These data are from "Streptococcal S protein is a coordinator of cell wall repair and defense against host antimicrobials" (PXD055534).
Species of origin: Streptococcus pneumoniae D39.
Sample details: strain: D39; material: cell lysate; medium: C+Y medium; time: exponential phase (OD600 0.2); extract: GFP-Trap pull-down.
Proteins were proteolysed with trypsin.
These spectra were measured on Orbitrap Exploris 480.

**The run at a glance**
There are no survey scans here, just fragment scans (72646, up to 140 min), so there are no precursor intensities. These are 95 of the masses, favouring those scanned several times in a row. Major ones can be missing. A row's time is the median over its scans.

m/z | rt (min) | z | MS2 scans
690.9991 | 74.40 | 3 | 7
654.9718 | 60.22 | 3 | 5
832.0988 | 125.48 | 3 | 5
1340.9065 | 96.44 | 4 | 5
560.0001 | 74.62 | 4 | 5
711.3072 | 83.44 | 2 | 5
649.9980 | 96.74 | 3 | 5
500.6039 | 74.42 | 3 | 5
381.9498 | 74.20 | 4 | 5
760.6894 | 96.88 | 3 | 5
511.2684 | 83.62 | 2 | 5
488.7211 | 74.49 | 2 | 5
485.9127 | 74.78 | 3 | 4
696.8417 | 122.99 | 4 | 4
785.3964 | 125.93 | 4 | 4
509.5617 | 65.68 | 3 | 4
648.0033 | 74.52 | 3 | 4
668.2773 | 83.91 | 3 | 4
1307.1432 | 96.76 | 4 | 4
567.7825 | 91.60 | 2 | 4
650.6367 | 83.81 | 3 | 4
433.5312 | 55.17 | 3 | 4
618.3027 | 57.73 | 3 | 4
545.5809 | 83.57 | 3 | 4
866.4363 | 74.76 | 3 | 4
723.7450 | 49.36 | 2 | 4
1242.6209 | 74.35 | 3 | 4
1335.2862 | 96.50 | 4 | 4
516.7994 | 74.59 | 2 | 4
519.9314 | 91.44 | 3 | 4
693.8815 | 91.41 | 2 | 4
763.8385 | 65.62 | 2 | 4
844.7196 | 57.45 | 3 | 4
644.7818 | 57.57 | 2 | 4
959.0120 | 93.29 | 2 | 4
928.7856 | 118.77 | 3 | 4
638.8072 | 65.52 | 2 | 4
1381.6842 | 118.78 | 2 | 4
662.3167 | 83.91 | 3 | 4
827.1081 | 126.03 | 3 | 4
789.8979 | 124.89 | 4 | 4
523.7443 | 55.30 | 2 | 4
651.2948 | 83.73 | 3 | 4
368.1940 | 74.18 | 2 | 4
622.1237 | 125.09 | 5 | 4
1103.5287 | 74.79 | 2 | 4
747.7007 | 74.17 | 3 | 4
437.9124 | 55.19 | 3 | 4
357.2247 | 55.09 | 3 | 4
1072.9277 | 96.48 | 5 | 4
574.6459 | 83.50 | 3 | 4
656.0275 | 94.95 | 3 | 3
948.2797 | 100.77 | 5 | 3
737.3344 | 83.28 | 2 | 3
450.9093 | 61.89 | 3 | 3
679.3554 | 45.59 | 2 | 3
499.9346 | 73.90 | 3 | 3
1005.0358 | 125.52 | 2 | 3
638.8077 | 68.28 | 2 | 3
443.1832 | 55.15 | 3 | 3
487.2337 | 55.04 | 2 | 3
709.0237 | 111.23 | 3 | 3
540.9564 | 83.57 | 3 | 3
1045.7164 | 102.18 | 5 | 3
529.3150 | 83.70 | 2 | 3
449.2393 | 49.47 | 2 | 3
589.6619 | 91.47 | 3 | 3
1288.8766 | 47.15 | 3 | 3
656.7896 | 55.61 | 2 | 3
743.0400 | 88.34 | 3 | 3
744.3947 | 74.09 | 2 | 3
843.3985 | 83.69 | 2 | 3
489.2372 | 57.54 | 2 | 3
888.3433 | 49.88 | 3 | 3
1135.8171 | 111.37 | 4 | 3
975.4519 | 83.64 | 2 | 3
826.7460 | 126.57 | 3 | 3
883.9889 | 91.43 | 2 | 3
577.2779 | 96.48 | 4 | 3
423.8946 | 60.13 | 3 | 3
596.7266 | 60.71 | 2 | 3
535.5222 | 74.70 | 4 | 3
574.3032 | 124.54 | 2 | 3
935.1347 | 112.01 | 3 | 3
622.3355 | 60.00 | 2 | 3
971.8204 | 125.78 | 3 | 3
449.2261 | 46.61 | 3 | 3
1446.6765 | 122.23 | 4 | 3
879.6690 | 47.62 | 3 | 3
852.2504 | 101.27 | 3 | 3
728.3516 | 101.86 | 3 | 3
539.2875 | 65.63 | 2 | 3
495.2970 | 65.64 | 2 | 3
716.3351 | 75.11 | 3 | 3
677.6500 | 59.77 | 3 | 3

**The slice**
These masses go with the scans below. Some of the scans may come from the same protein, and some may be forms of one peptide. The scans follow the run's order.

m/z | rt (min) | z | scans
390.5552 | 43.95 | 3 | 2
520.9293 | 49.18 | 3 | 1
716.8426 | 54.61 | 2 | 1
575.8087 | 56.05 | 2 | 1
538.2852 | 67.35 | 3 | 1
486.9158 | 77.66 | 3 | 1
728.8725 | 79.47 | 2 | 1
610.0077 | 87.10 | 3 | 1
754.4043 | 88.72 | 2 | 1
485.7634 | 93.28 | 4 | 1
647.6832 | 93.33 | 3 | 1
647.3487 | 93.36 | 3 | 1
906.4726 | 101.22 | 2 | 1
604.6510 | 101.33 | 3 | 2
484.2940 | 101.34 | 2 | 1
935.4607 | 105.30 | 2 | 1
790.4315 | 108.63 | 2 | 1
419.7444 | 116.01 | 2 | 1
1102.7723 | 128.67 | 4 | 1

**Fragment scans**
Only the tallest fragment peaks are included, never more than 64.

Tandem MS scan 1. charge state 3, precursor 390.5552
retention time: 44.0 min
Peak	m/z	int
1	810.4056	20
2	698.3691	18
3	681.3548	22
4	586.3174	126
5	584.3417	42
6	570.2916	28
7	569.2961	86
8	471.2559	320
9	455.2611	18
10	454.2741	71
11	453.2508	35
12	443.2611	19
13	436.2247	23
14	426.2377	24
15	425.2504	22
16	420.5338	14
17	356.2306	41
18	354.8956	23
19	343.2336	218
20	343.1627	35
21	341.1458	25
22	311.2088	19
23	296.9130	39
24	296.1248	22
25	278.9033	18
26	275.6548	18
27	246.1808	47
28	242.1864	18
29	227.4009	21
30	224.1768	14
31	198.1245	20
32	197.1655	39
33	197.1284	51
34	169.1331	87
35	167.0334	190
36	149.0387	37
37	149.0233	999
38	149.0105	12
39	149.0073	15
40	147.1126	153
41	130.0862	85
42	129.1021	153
Assignment: KINDLNEPVK
Posterior probability: 0.99
From: RNA-binding protein KhpB (kphB, A0A0H2ZPS7)
Ion assignments: y(1)-H2O (129.1021); y(1)-NH3 (130.0862); y(1) (147.1126); b(2)-H2O (224.1768); b(2) (242.1864); y(2) (246.1808); NEP internal (341.1458); IND internal (343.1627); y(3) (343.2336); b(3) (356.2306); a(4) (443.2611); b(4) (471.2559); y(5)-NH3 (569.2961); b(5) (584.3417); y(5) (586.3174); b(6)-NH3 (681.3548); b(7)-NH3 (810.4056)

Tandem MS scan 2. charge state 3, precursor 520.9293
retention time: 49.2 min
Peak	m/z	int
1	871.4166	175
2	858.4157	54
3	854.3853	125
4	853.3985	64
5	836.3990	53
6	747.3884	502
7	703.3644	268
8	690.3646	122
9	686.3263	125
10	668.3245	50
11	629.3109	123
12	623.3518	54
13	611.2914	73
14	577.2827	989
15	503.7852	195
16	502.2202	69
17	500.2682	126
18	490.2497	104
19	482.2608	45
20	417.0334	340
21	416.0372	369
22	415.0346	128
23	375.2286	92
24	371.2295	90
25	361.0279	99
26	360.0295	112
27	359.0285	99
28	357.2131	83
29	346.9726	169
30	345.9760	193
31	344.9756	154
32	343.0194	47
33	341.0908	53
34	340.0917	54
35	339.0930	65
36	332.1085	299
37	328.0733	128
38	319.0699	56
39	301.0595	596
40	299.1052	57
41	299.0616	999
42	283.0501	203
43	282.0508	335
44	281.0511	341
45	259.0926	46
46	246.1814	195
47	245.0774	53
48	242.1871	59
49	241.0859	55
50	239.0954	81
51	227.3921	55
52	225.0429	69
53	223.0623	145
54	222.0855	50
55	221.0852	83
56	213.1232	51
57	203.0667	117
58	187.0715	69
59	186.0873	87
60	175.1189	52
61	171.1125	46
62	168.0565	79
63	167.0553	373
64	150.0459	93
Assignment: KIEEEGQGISDEVK
Posterior probability: 0.99
From: RNA-binding protein KhpB (kphB, A0A0H2ZPS7)
Ion assignments: b(2) (242.1871); y(2) (246.1814); SDE internal (332.1085); y(3)-H2O (357.2131); b(3) (371.2295); y(3) (375.2286); b(4)-H2O (482.2608); y(4) (490.2497); b(4) (500.2682); y(5) (577.2827); b(5) (629.3109); b(6)-H2O (668.3245); b(6) (686.3263); y(6) (690.3646); y(7) (747.3884); b(8)-H2O (853.3985); b(8)-NH3 (854.3853); y(8)-NH3 (858.4157); b(8) (871.4166)

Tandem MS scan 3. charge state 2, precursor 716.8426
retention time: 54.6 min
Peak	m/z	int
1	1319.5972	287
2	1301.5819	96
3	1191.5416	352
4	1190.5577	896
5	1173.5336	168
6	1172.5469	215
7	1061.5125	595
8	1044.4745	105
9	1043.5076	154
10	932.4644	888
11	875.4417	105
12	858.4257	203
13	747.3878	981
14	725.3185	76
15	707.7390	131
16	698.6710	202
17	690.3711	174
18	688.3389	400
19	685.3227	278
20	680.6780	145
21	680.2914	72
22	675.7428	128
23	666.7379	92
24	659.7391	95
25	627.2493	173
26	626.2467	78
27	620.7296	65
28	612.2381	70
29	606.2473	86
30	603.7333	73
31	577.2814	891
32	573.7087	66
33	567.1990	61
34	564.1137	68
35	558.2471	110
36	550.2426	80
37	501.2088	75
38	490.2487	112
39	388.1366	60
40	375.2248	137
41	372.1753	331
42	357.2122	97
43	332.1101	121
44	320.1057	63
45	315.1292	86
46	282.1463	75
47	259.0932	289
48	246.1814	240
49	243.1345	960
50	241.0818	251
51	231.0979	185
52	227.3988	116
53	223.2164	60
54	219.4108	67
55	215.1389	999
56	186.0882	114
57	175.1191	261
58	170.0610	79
Against scan 2, the neutral mass is about 128.10 Da lighter. Shared peaks include that scan's y(2), y(3), y(4), y(5), y(6) and y(7). Moved by the same mass: that scan's b(3) to 243.1345 (b(2) here), b(4) to 372.1753 (b(3) here).
Assignment: IEEEGQGISDEVK
Posterior probability: 0.99
From: RNA-binding protein KhpB (kphB, A0A0H2ZPS7)
Ion assignments: GQ internal (186.0882); a(2) (215.1389); EE-CO internal (231.0979); EE-H2O internal (241.0818); b(2) (243.1345); y(2) (246.1814); EE internal (259.0932); EGQ internal (315.1292); SDE internal (332.1101); y(3)-H2O (357.2122); b(3) (372.1753); y(3) (375.2248); EEE internal (388.1366); y(4) (490.2487); b(5) (558.2471); y(5) (577.2814); y(6) (690.3711); b(7)-H2O (725.3185); y(7) (747.3878); y(8)-NH3 (858.4257); y(8) (875.4417); y(9) (932.4644); y(10)-H2O (1043.5076); y(10)-NH3 (1044.4745); y(10) (1061.5125); y(11)-H2O (1172.5469); y(11)-NH3 (1173.5336); y(11) (1190.5577); y(12)-H2O (1301.5819); y(12) (1319.5972)

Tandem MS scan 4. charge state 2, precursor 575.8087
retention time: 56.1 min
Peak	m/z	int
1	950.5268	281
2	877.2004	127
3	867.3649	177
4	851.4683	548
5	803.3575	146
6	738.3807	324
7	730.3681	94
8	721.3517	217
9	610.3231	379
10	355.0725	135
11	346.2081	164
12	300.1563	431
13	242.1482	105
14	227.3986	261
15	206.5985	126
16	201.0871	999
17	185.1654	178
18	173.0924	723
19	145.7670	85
Assignment: AEVLQTYAQK
Posterior probability: 0.99
From: RNA-binding protein KhpB (kphB, A0A0H2ZPS7)
Ion assignments: a(2) (173.0924); b(2) (201.0871); b(3) (300.1563); y(3) (346.2081); y(5) (610.3231); y(6)-NH3 (721.3517); y(6) (738.3807); y(7) (851.4683); y(8) (950.5268)

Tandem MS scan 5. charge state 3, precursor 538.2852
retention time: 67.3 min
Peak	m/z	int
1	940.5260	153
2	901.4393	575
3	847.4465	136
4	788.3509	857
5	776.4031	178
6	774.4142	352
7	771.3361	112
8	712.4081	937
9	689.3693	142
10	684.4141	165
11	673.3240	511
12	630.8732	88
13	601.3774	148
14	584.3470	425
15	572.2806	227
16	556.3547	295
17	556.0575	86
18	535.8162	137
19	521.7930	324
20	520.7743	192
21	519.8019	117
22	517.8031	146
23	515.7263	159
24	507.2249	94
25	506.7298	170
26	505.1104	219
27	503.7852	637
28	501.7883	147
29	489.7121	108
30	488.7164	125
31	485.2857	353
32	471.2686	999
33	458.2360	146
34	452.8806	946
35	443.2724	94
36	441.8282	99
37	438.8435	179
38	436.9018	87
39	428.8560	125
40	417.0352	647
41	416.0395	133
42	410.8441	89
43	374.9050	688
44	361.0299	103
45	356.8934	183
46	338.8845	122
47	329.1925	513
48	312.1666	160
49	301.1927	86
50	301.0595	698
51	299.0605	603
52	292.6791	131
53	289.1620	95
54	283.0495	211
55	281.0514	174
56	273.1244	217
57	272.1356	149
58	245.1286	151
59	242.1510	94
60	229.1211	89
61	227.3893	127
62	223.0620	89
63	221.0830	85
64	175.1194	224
Assignment: RSINLQIDTNEPGR
Posterior probability: 0.99
From: RNA-binding protein KhpB (kphB, A0A0H2ZPS7)
Ion assignments: y(1) (175.1194); b(5)²⁺ (292.6791); y(3)-NH3 (312.1666); y(3) (329.1925); a(4) (443.2724); y(4) (458.2360); b(4) (471.2686); y(9)-NH3²⁺ (506.7298); a(5) (556.3547); y(5) (572.2806); b(5) (584.3470); y(6) (673.3240); a(6) (684.4141); b(6) (712.4081); y(7)-NH3 (771.3361); y(7) (788.3509); y(8) (901.4393); b(8) (940.5260)

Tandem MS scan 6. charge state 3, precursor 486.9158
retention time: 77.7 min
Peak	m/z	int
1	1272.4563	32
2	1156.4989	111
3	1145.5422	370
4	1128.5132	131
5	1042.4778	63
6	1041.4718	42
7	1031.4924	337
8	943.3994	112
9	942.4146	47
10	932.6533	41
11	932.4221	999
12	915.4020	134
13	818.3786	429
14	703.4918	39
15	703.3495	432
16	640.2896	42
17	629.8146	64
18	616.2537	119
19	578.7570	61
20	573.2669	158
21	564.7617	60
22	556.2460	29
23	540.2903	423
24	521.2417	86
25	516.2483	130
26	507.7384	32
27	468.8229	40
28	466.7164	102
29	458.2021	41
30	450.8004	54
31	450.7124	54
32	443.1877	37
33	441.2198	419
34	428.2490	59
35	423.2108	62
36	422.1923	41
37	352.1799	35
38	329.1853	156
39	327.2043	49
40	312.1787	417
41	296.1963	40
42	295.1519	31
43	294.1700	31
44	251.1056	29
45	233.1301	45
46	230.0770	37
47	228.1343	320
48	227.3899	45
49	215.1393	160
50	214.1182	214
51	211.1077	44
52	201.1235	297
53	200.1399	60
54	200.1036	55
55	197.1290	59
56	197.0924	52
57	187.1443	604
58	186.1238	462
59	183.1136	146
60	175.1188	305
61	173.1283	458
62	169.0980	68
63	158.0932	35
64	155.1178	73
Assignment: VTINVNDYVEHR
Posterior probability: 0.99
From: RNA-binding protein KhpB (kphB, A0A0H2ZPS7)
Ion assignments: y(1)-NH3 (158.0932); a(2) (173.1283); y(1) (175.1188); b(2)-H2O (183.1136); NV-CO internal (186.1238); TI-CO internal (187.1443); TI-H2O internal (197.1290); IN-CO internal (200.1399); b(2) (201.1235); NV internal (214.1182); TI internal (215.1393); IN internal (228.1343); ND internal (230.0770); y(2)-H2O (294.1700); y(2)-NH3 (295.1519); b(3)-H2O (296.1963); y(2) (312.1787); INV internal (327.2043); y(5)²⁺ (352.1799); y(3)-H2O (423.2108); b(4) (428.2490); y(3) (441.2198); NVND internal (443.1877); y(7)-NH3²⁺ (458.2021); y(7)²⁺ (466.7164); y(8)-NH3²⁺ (507.7384); y(8)²⁺ (516.2483); y(4) (540.2903); y(9)-NH3²⁺ (564.7617); y(9)²⁺ (573.2669); y(10)²⁺ (629.8146); y(5) (703.3495); y(6) (818.3786); y(7)-NH3 (915.4020); y(7) (932.4221); y(8) (1031.4924); y(9)-NH3 (1128.5132); y(9) (1145.5422)

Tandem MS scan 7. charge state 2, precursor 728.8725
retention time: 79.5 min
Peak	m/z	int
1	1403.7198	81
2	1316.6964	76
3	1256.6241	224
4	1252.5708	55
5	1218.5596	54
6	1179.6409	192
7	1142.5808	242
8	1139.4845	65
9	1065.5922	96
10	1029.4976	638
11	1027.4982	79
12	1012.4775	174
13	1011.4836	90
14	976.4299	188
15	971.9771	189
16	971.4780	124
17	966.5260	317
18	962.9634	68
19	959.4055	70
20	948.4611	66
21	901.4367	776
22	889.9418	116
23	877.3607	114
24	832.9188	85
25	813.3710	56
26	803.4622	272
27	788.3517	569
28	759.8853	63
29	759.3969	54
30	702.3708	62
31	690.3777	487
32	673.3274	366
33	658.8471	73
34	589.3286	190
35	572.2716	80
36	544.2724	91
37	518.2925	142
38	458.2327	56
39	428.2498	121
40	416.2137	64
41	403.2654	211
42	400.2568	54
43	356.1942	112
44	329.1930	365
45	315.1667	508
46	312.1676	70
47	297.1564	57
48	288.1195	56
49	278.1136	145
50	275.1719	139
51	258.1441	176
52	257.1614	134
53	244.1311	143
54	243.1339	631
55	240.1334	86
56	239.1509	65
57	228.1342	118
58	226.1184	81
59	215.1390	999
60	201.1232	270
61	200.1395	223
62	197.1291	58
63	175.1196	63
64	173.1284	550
Relative to scan 5, this peptide measures about 156.10 Da lighter. Shared peaks include scan 5's y(1), y(3), y(4), y(6), y(7) and y(8). Moved by the same mass: scan 5's b(4) to 315.1667 (b(3) here), b(5) to 428.2498 (b(4) here).
Assignment: SINLQIDTNEPGR
Posterior probability: 0.99
From: RNA-binding protein KhpB (kphB, A0A0H2ZPS7)
Ion assignments: a(2) (173.1284); y(1) (175.1196); IN-CO internal (200.1395); b(2) (201.1232); IN internal (228.1342); b(3)-H2O (297.1564); y(3)-NH3 (312.1676); b(3) (315.1667); y(3) (329.1930); NLQ internal (356.1942); a(4) (400.2568); b(4) (428.2498); y(4) (458.2327); y(6) (673.3274); y(7) (788.3517); y(8) (901.4367); y(9)-H2O (1011.4836); y(9)-NH3 (1012.4775); y(9) (1029.4976); y(10) (1142.5808); y(11) (1256.6241)

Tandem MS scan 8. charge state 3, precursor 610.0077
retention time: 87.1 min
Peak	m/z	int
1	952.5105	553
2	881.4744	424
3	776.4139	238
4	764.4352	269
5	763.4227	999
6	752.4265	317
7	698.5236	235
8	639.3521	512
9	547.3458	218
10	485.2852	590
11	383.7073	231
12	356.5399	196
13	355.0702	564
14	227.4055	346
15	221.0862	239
Assignment: KPAQVDIEAISETTVVK
Posterior probability: 0.90
From: RNA-binding protein KhpB (kphB, A0A0H2ZPS7)
Ion assignments: y(5) (547.3458); b(6) (639.3521); b(7) (752.4265); y(7) (763.4227); b(8) (881.4744); b(9) (952.5105)

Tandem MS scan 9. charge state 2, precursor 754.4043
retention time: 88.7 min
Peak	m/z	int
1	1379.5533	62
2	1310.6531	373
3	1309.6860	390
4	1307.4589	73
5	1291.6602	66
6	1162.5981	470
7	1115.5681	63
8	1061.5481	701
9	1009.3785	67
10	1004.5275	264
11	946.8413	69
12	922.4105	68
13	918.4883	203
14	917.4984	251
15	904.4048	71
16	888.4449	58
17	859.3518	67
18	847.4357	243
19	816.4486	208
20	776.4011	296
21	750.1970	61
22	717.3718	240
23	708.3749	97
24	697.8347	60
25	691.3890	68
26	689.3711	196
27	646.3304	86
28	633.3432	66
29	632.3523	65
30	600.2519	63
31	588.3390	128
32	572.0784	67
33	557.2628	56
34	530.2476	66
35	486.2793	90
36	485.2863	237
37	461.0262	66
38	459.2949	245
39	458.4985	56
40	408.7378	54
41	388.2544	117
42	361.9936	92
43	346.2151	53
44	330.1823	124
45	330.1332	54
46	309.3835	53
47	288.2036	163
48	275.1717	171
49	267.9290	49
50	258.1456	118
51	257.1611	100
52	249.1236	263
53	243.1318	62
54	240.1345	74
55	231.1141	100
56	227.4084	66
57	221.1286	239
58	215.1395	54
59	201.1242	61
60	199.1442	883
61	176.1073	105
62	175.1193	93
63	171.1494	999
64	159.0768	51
Assignment: VVFTGSTVEEAIQK
Posterior probability: 0.99
From: RNA-binding protein KhpB (kphB, A0A0H2ZPS7)
Ion assignments: TG internal (159.0768); a(2) (171.1494); b(2) (199.1442); TV internal (201.1242); FT-CO internal (221.1286); FT-H2O internal (231.1141); FT internal (249.1236); y(2)-H2O (257.1611); y(2)-NH3 (258.1456); y(2) (275.1717); EEA internal (330.1332); b(3) (346.2151); y(3) (388.2544); y(4) (459.2949); b(5)-H2O (486.2793); y(5) (588.3390); y(12)-H2O²⁺ (646.3304); y(6) (717.3718); y(7) (816.4486); y(8) (917.4984); y(9) (1004.5275); y(10) (1061.5481); y(11) (1162.5981); y(12)-H2O (1291.6602); y(12) (1309.6860)

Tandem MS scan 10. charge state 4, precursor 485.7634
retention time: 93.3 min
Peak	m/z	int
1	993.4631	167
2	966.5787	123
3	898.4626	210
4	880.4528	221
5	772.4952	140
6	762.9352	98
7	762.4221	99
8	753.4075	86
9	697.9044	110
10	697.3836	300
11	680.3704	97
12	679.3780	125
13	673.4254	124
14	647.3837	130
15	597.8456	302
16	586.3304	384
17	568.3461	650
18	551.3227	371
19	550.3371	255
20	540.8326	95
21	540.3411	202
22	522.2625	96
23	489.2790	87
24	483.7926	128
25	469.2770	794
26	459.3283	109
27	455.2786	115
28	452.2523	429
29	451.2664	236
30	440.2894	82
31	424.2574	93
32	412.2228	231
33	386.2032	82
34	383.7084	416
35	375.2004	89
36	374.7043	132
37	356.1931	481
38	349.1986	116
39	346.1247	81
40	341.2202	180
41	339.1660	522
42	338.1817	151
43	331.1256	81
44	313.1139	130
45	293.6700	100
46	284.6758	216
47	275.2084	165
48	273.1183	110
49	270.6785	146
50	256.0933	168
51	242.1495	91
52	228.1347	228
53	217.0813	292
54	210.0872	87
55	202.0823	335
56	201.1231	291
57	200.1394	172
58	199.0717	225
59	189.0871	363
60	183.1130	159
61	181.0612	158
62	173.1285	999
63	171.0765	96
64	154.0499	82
Assignment: TVSEETVDLGHVVDAIKK
Posterior probability: 0.99
From: RNA-binding protein KhpB (kphB, A0A0H2ZPS7)
Ion assignments: a(2) (173.1285); b(2)-H2O (183.1130); b(2) (201.1231); y(2) (275.2084); SEE internal (346.1247); y(8)²⁺ (455.2786); y(4) (459.3283); y(9)²⁺ (483.7926); y(10)²⁺ (540.3411); y(11)²⁺ (597.8456); y(12)²⁺ (647.3837); y(6) (673.4254); y(13)²⁺ (697.9044); y(14)-H2O²⁺ (753.4075); y(14)²⁺ (762.4221); y(7) (772.4952); y(9) (966.5787)

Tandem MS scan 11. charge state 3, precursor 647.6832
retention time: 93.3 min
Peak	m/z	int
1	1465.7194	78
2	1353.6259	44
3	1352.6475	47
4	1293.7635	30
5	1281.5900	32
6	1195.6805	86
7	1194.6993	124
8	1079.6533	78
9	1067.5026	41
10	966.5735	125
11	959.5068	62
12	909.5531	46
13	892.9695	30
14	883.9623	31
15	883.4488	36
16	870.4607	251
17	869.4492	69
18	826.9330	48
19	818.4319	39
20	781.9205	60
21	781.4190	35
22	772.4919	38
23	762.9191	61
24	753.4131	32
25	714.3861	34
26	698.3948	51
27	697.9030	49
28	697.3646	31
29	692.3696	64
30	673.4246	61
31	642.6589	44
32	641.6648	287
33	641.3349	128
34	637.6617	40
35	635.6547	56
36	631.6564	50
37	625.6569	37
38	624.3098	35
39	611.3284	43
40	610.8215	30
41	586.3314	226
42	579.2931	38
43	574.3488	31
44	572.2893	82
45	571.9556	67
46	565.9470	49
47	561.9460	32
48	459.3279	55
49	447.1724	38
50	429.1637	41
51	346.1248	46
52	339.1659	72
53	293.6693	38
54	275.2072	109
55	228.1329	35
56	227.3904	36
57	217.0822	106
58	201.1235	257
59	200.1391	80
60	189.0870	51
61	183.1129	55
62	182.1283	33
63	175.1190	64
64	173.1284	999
Assignment: TVSEETVDLGHVVDAIKK picked at isotope +1
Posterior probability: 0.99
From: RNA-binding protein KhpB (kphB, A0A0H2ZPS7)
Ion assignments: a(2) (173.1284); b(2)-H2O (183.1129); SE-CO internal (189.0870); b(2) (201.1235); SE internal (217.0822); y(2) (275.2072); SEE internal (346.1248); SEET internal (447.1724); y(4) (459.3279); y(5) (574.3488); y(6) (673.4246); y(13)²⁺ (697.9030); y(14)-H2O²⁺ (753.4131); y(7) (772.4919); y(15)-NH3²⁺ (818.4319); y(16)²⁺ (870.4607); y(8) (909.5531); y(9) (966.5735); y(10) (1079.6533); y(12) (1293.7635)

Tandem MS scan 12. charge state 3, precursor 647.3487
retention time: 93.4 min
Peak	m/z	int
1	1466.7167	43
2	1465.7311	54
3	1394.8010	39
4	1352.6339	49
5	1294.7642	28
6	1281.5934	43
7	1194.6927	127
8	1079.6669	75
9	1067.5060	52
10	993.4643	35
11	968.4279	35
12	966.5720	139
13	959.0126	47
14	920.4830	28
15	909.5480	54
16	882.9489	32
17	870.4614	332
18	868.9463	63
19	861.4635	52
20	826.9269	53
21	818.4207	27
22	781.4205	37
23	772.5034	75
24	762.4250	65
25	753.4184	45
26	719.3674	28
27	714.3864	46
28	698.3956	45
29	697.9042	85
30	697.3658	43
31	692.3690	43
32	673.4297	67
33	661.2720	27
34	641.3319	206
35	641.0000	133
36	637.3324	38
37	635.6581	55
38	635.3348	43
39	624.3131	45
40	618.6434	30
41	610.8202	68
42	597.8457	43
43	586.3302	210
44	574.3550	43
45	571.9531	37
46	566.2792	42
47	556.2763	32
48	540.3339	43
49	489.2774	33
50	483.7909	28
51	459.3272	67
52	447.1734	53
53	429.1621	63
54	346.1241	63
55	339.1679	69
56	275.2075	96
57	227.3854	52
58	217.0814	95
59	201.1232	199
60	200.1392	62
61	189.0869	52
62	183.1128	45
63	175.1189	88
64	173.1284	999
The same neutral mass as scan 10, at another charge and at about the same time. Recurring here: that scan's y(4), y(6), y(9), y(9)²⁺, y(10)²⁺, y(11)²⁺, y(13)²⁺ and y(14)²⁺.
Assignment: TVSEETVDLGHVVDAIKK
Posterior probability: 0.99
From: RNA-binding protein KhpB (kphB, A0A0H2ZPS7)
Ion assignments: a(2) (173.1284); b(2)-H2O (183.1128); SE-CO internal (189.0869); b(2) (201.1232); SE internal (217.0814); y(2) (275.2075); SEE internal (346.1241); SEET internal (447.1734); y(4) (459.3272); y(9)²⁺ (483.7909); y(10)²⁺ (540.3339); y(5) (574.3550); y(11)²⁺ (597.8457); y(6) (673.4297); y(13)²⁺ (697.9042); y(14)-H2O²⁺ (753.4184); y(14)²⁺ (762.4250); y(16)-H2O²⁺ (861.4635); y(16)²⁺ (870.4614); y(8) (909.5480); y(9) (966.5720); y(10) (1079.6669); y(11) (1194.6927); y(13) (1394.8010)

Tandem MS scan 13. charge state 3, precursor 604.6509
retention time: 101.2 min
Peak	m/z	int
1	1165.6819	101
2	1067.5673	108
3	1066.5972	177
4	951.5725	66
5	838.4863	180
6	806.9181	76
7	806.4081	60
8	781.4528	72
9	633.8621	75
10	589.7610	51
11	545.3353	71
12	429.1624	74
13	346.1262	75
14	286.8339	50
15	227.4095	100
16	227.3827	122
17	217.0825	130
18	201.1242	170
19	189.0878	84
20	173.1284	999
Against scan 12, this peptide measures about 128.09 Da lighter. Recurring here: that scan's b(2). Shifted by that mass: that scan's y(6) to 545.3353 (y(5) here), y(8) to 781.4528 (y(7) here), y(9) to 838.4863 (y(8) here), y(10) to 951.5725 (y(9) here), y(11) to 1066.5972 (y(10) here).
Assignment: TVSEETVDLGHVVDAIK
Posterior probability: 0.90
From: RNA-binding protein KhpB (kphB, A0A0H2ZPS7)
Ion assignments: a(2) (173.1284); SE-CO internal (189.0878); b(2) (201.1242); SE internal (217.0825); SEE internal (346.1262); y(5) (545.3353); y(12)²⁺ (633.8621); y(7) (781.4528); y(8) (838.4863); y(9) (951.5725); y(10) (1066.5972); y(11) (1165.6819)

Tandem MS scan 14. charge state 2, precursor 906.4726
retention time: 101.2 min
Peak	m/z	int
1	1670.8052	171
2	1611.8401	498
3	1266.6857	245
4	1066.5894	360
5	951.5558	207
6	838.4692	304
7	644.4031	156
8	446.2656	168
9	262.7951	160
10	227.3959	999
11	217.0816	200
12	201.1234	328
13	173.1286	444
Same neutral mass as scan 13, at another charge and at about the same time. The peaks in common include scan 13's b(2), y(8), y(9) and y(10).
Assignment: TVSEETVDLGHVVDAIK
Posterior probability: 0.90
From: RNA-binding protein KhpB (kphB, A0A0H2ZPS7)
Ion assignments: a(2) (173.1286); b(2) (201.1234); SE internal (217.0816); y(4) (446.2656); y(6) (644.4031); y(8) (838.4692); y(9) (951.5558); y(10) (1066.5894); y(12) (1266.6857); y(15) (1611.8401)

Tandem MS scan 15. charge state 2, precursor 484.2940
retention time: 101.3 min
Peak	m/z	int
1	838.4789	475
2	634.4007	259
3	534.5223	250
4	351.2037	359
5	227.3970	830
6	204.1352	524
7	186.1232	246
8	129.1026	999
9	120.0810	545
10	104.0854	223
Assignment: KGFLGLFGK picked at isotope +1
Posterior probability: 0.99
From: RNA-binding protein KhpB (kphB, A0A0H2ZPS7)
Ion assignments: imm. F (120.0810); y(1)-H2O (129.1026); b(2) (186.1232); y(2) (204.1352); y(3) (351.2037); y(6) (634.4007); y(8) (838.4789)

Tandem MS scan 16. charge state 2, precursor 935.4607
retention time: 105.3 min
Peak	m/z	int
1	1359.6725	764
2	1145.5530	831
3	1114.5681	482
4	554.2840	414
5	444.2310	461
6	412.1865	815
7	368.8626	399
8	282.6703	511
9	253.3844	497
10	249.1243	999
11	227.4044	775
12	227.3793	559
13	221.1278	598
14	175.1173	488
Assignment: TFYVTINVNDYVEHR
Posterior probability: 0.90
From: RNA-binding protein KhpB (kphB, A0A0H2ZPS7)
Ion assignments: y(1) (175.1173); a(2) (221.1278); b(2) (249.1243); b(3) (412.1865); y(9) (1145.5530); y(11) (1359.6725)

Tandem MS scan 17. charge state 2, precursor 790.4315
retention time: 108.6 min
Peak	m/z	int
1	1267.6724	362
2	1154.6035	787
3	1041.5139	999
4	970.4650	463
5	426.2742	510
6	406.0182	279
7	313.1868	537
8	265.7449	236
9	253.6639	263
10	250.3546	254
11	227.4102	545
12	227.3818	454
Assignment: ALQLLAQNYLYNR
Posterior probability: 0.90
From: RNA-binding protein KhpB (kphB, A0A0H2ZPS7)
Ion assignments: b(3) (313.1868); b(4) (426.2742); y(7) (970.4650); y(8) (1041.5139); y(9) (1154.6035); y(10) (1267.6724)

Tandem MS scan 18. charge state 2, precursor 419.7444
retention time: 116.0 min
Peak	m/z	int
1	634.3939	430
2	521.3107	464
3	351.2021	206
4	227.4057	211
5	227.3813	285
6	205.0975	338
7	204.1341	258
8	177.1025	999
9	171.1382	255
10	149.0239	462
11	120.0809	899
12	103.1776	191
Assignment: GFLGLFGK
Posterior probability: 0.98
From: RNA-binding protein KhpB (kphB, A0A0H2ZPS7)
Ion assignments: imm. F (120.0809); a(2) (177.1025); y(2) (204.1341); b(2) (205.0975); y(3) (351.2021); y(5) (521.3107); y(6) (634.3939)

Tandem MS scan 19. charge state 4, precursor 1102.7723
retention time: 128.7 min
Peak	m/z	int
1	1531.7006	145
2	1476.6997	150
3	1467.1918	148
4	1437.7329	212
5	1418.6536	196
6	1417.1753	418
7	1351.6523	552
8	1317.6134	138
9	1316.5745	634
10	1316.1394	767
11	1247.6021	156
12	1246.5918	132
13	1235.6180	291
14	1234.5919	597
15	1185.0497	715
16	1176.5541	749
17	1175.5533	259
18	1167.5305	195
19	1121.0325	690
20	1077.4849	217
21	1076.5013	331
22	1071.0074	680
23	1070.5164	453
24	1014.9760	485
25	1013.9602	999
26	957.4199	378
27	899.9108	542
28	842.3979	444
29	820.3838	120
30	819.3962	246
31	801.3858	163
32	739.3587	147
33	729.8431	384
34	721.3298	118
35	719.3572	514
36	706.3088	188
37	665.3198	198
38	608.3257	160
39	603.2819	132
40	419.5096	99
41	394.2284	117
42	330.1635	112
Assignment: VETNFDIEQVATEVMAYVQTIIDDMDVEATLSNDYNRR
Posterior probability: 0.99
From: RNA-binding protein KhpB (kphB, A0A0H2ZPS7)
Ion assignments: b(3) (330.1635); y(4) (608.3257); b(6) (706.3088); y(12)²⁺ (719.3572); b(7)-H2O (801.3858); b(7) (819.3962); y(6)-NH3 (820.3838); y(14)²⁺ (842.3979); y(15)²⁺ (899.9108); y(16)²⁺ (957.4199); y(17)²⁺ (1013.9602); y(18)²⁺ (1070.5164); b(9) (1076.5013); y(19)²⁺ (1121.0325); b(10) (1175.5533); y(20)-NH3²⁺ (1176.5541); y(20)²⁺ (1185.0497); y(21)²⁺ (1234.5919); b(11) (1246.5918); b(11) 13C (1247.6021); y(22)²⁺ (1316.1394); y(23)²⁺ (1351.6523); y(24)²⁺ (1417.1753); y(12) (1437.7329); b(13) (1476.6997)

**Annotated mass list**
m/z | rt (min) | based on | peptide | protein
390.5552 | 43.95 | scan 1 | KINDLNEPVK | kphB
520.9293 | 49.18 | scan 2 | KIEEEGQGISDEVK | kphB
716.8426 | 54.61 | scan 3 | IEEEGQGISDEVK | kphB
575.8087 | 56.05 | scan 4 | AEVLQTYAQK | kphB
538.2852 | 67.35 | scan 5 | RSINLQIDTNEPGR | kphB
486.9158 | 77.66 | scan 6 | VTINVNDYVEHR | kphB
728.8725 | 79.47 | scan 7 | SINLQIDTNEPGR | kphB
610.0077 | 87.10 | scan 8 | KPAQVDIEAISETTVVK | kphB
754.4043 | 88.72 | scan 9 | VVFTGSTVEEAIQK | kphB
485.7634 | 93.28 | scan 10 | TVSEETVDLGHVVDAIKK | kphB
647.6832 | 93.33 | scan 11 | TVSEETVDLGHVVDAIKK picked at isotope +1 | kphB
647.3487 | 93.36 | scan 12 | TVSEETVDLGHVVDAIKK | kphB
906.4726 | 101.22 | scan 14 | TVSEETVDLGHVVDAIK | kphB
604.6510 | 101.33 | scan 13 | TVSEETVDLGHVVDAIK | kphB
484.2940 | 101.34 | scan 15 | KGFLGLFGK picked at isotope +1 | kphB
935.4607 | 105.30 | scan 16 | TFYVTINVNDYVEHR | kphB
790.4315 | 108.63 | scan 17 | ALQLLAQNYLYNR | kphB
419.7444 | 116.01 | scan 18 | GFLGLFGK | kphB
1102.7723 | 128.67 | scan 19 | VETNFDIEQVATEVMAYVQTIIDDMDVEATLSNDYNRR | kphB

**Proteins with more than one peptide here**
- Scans 1, 2, 3, 4, 5, 6, 7, 8, 9, 10, 11, 12, 13, 14, 15, 16, 17, 18 and 19: 16 peptides of RNA-binding protein KhpB (kphB, A0A0H2ZPS7). These scans cover residues 2-15, 37-62, 74-114, 174-224, 235-247 and 251-275 of its 328 residues.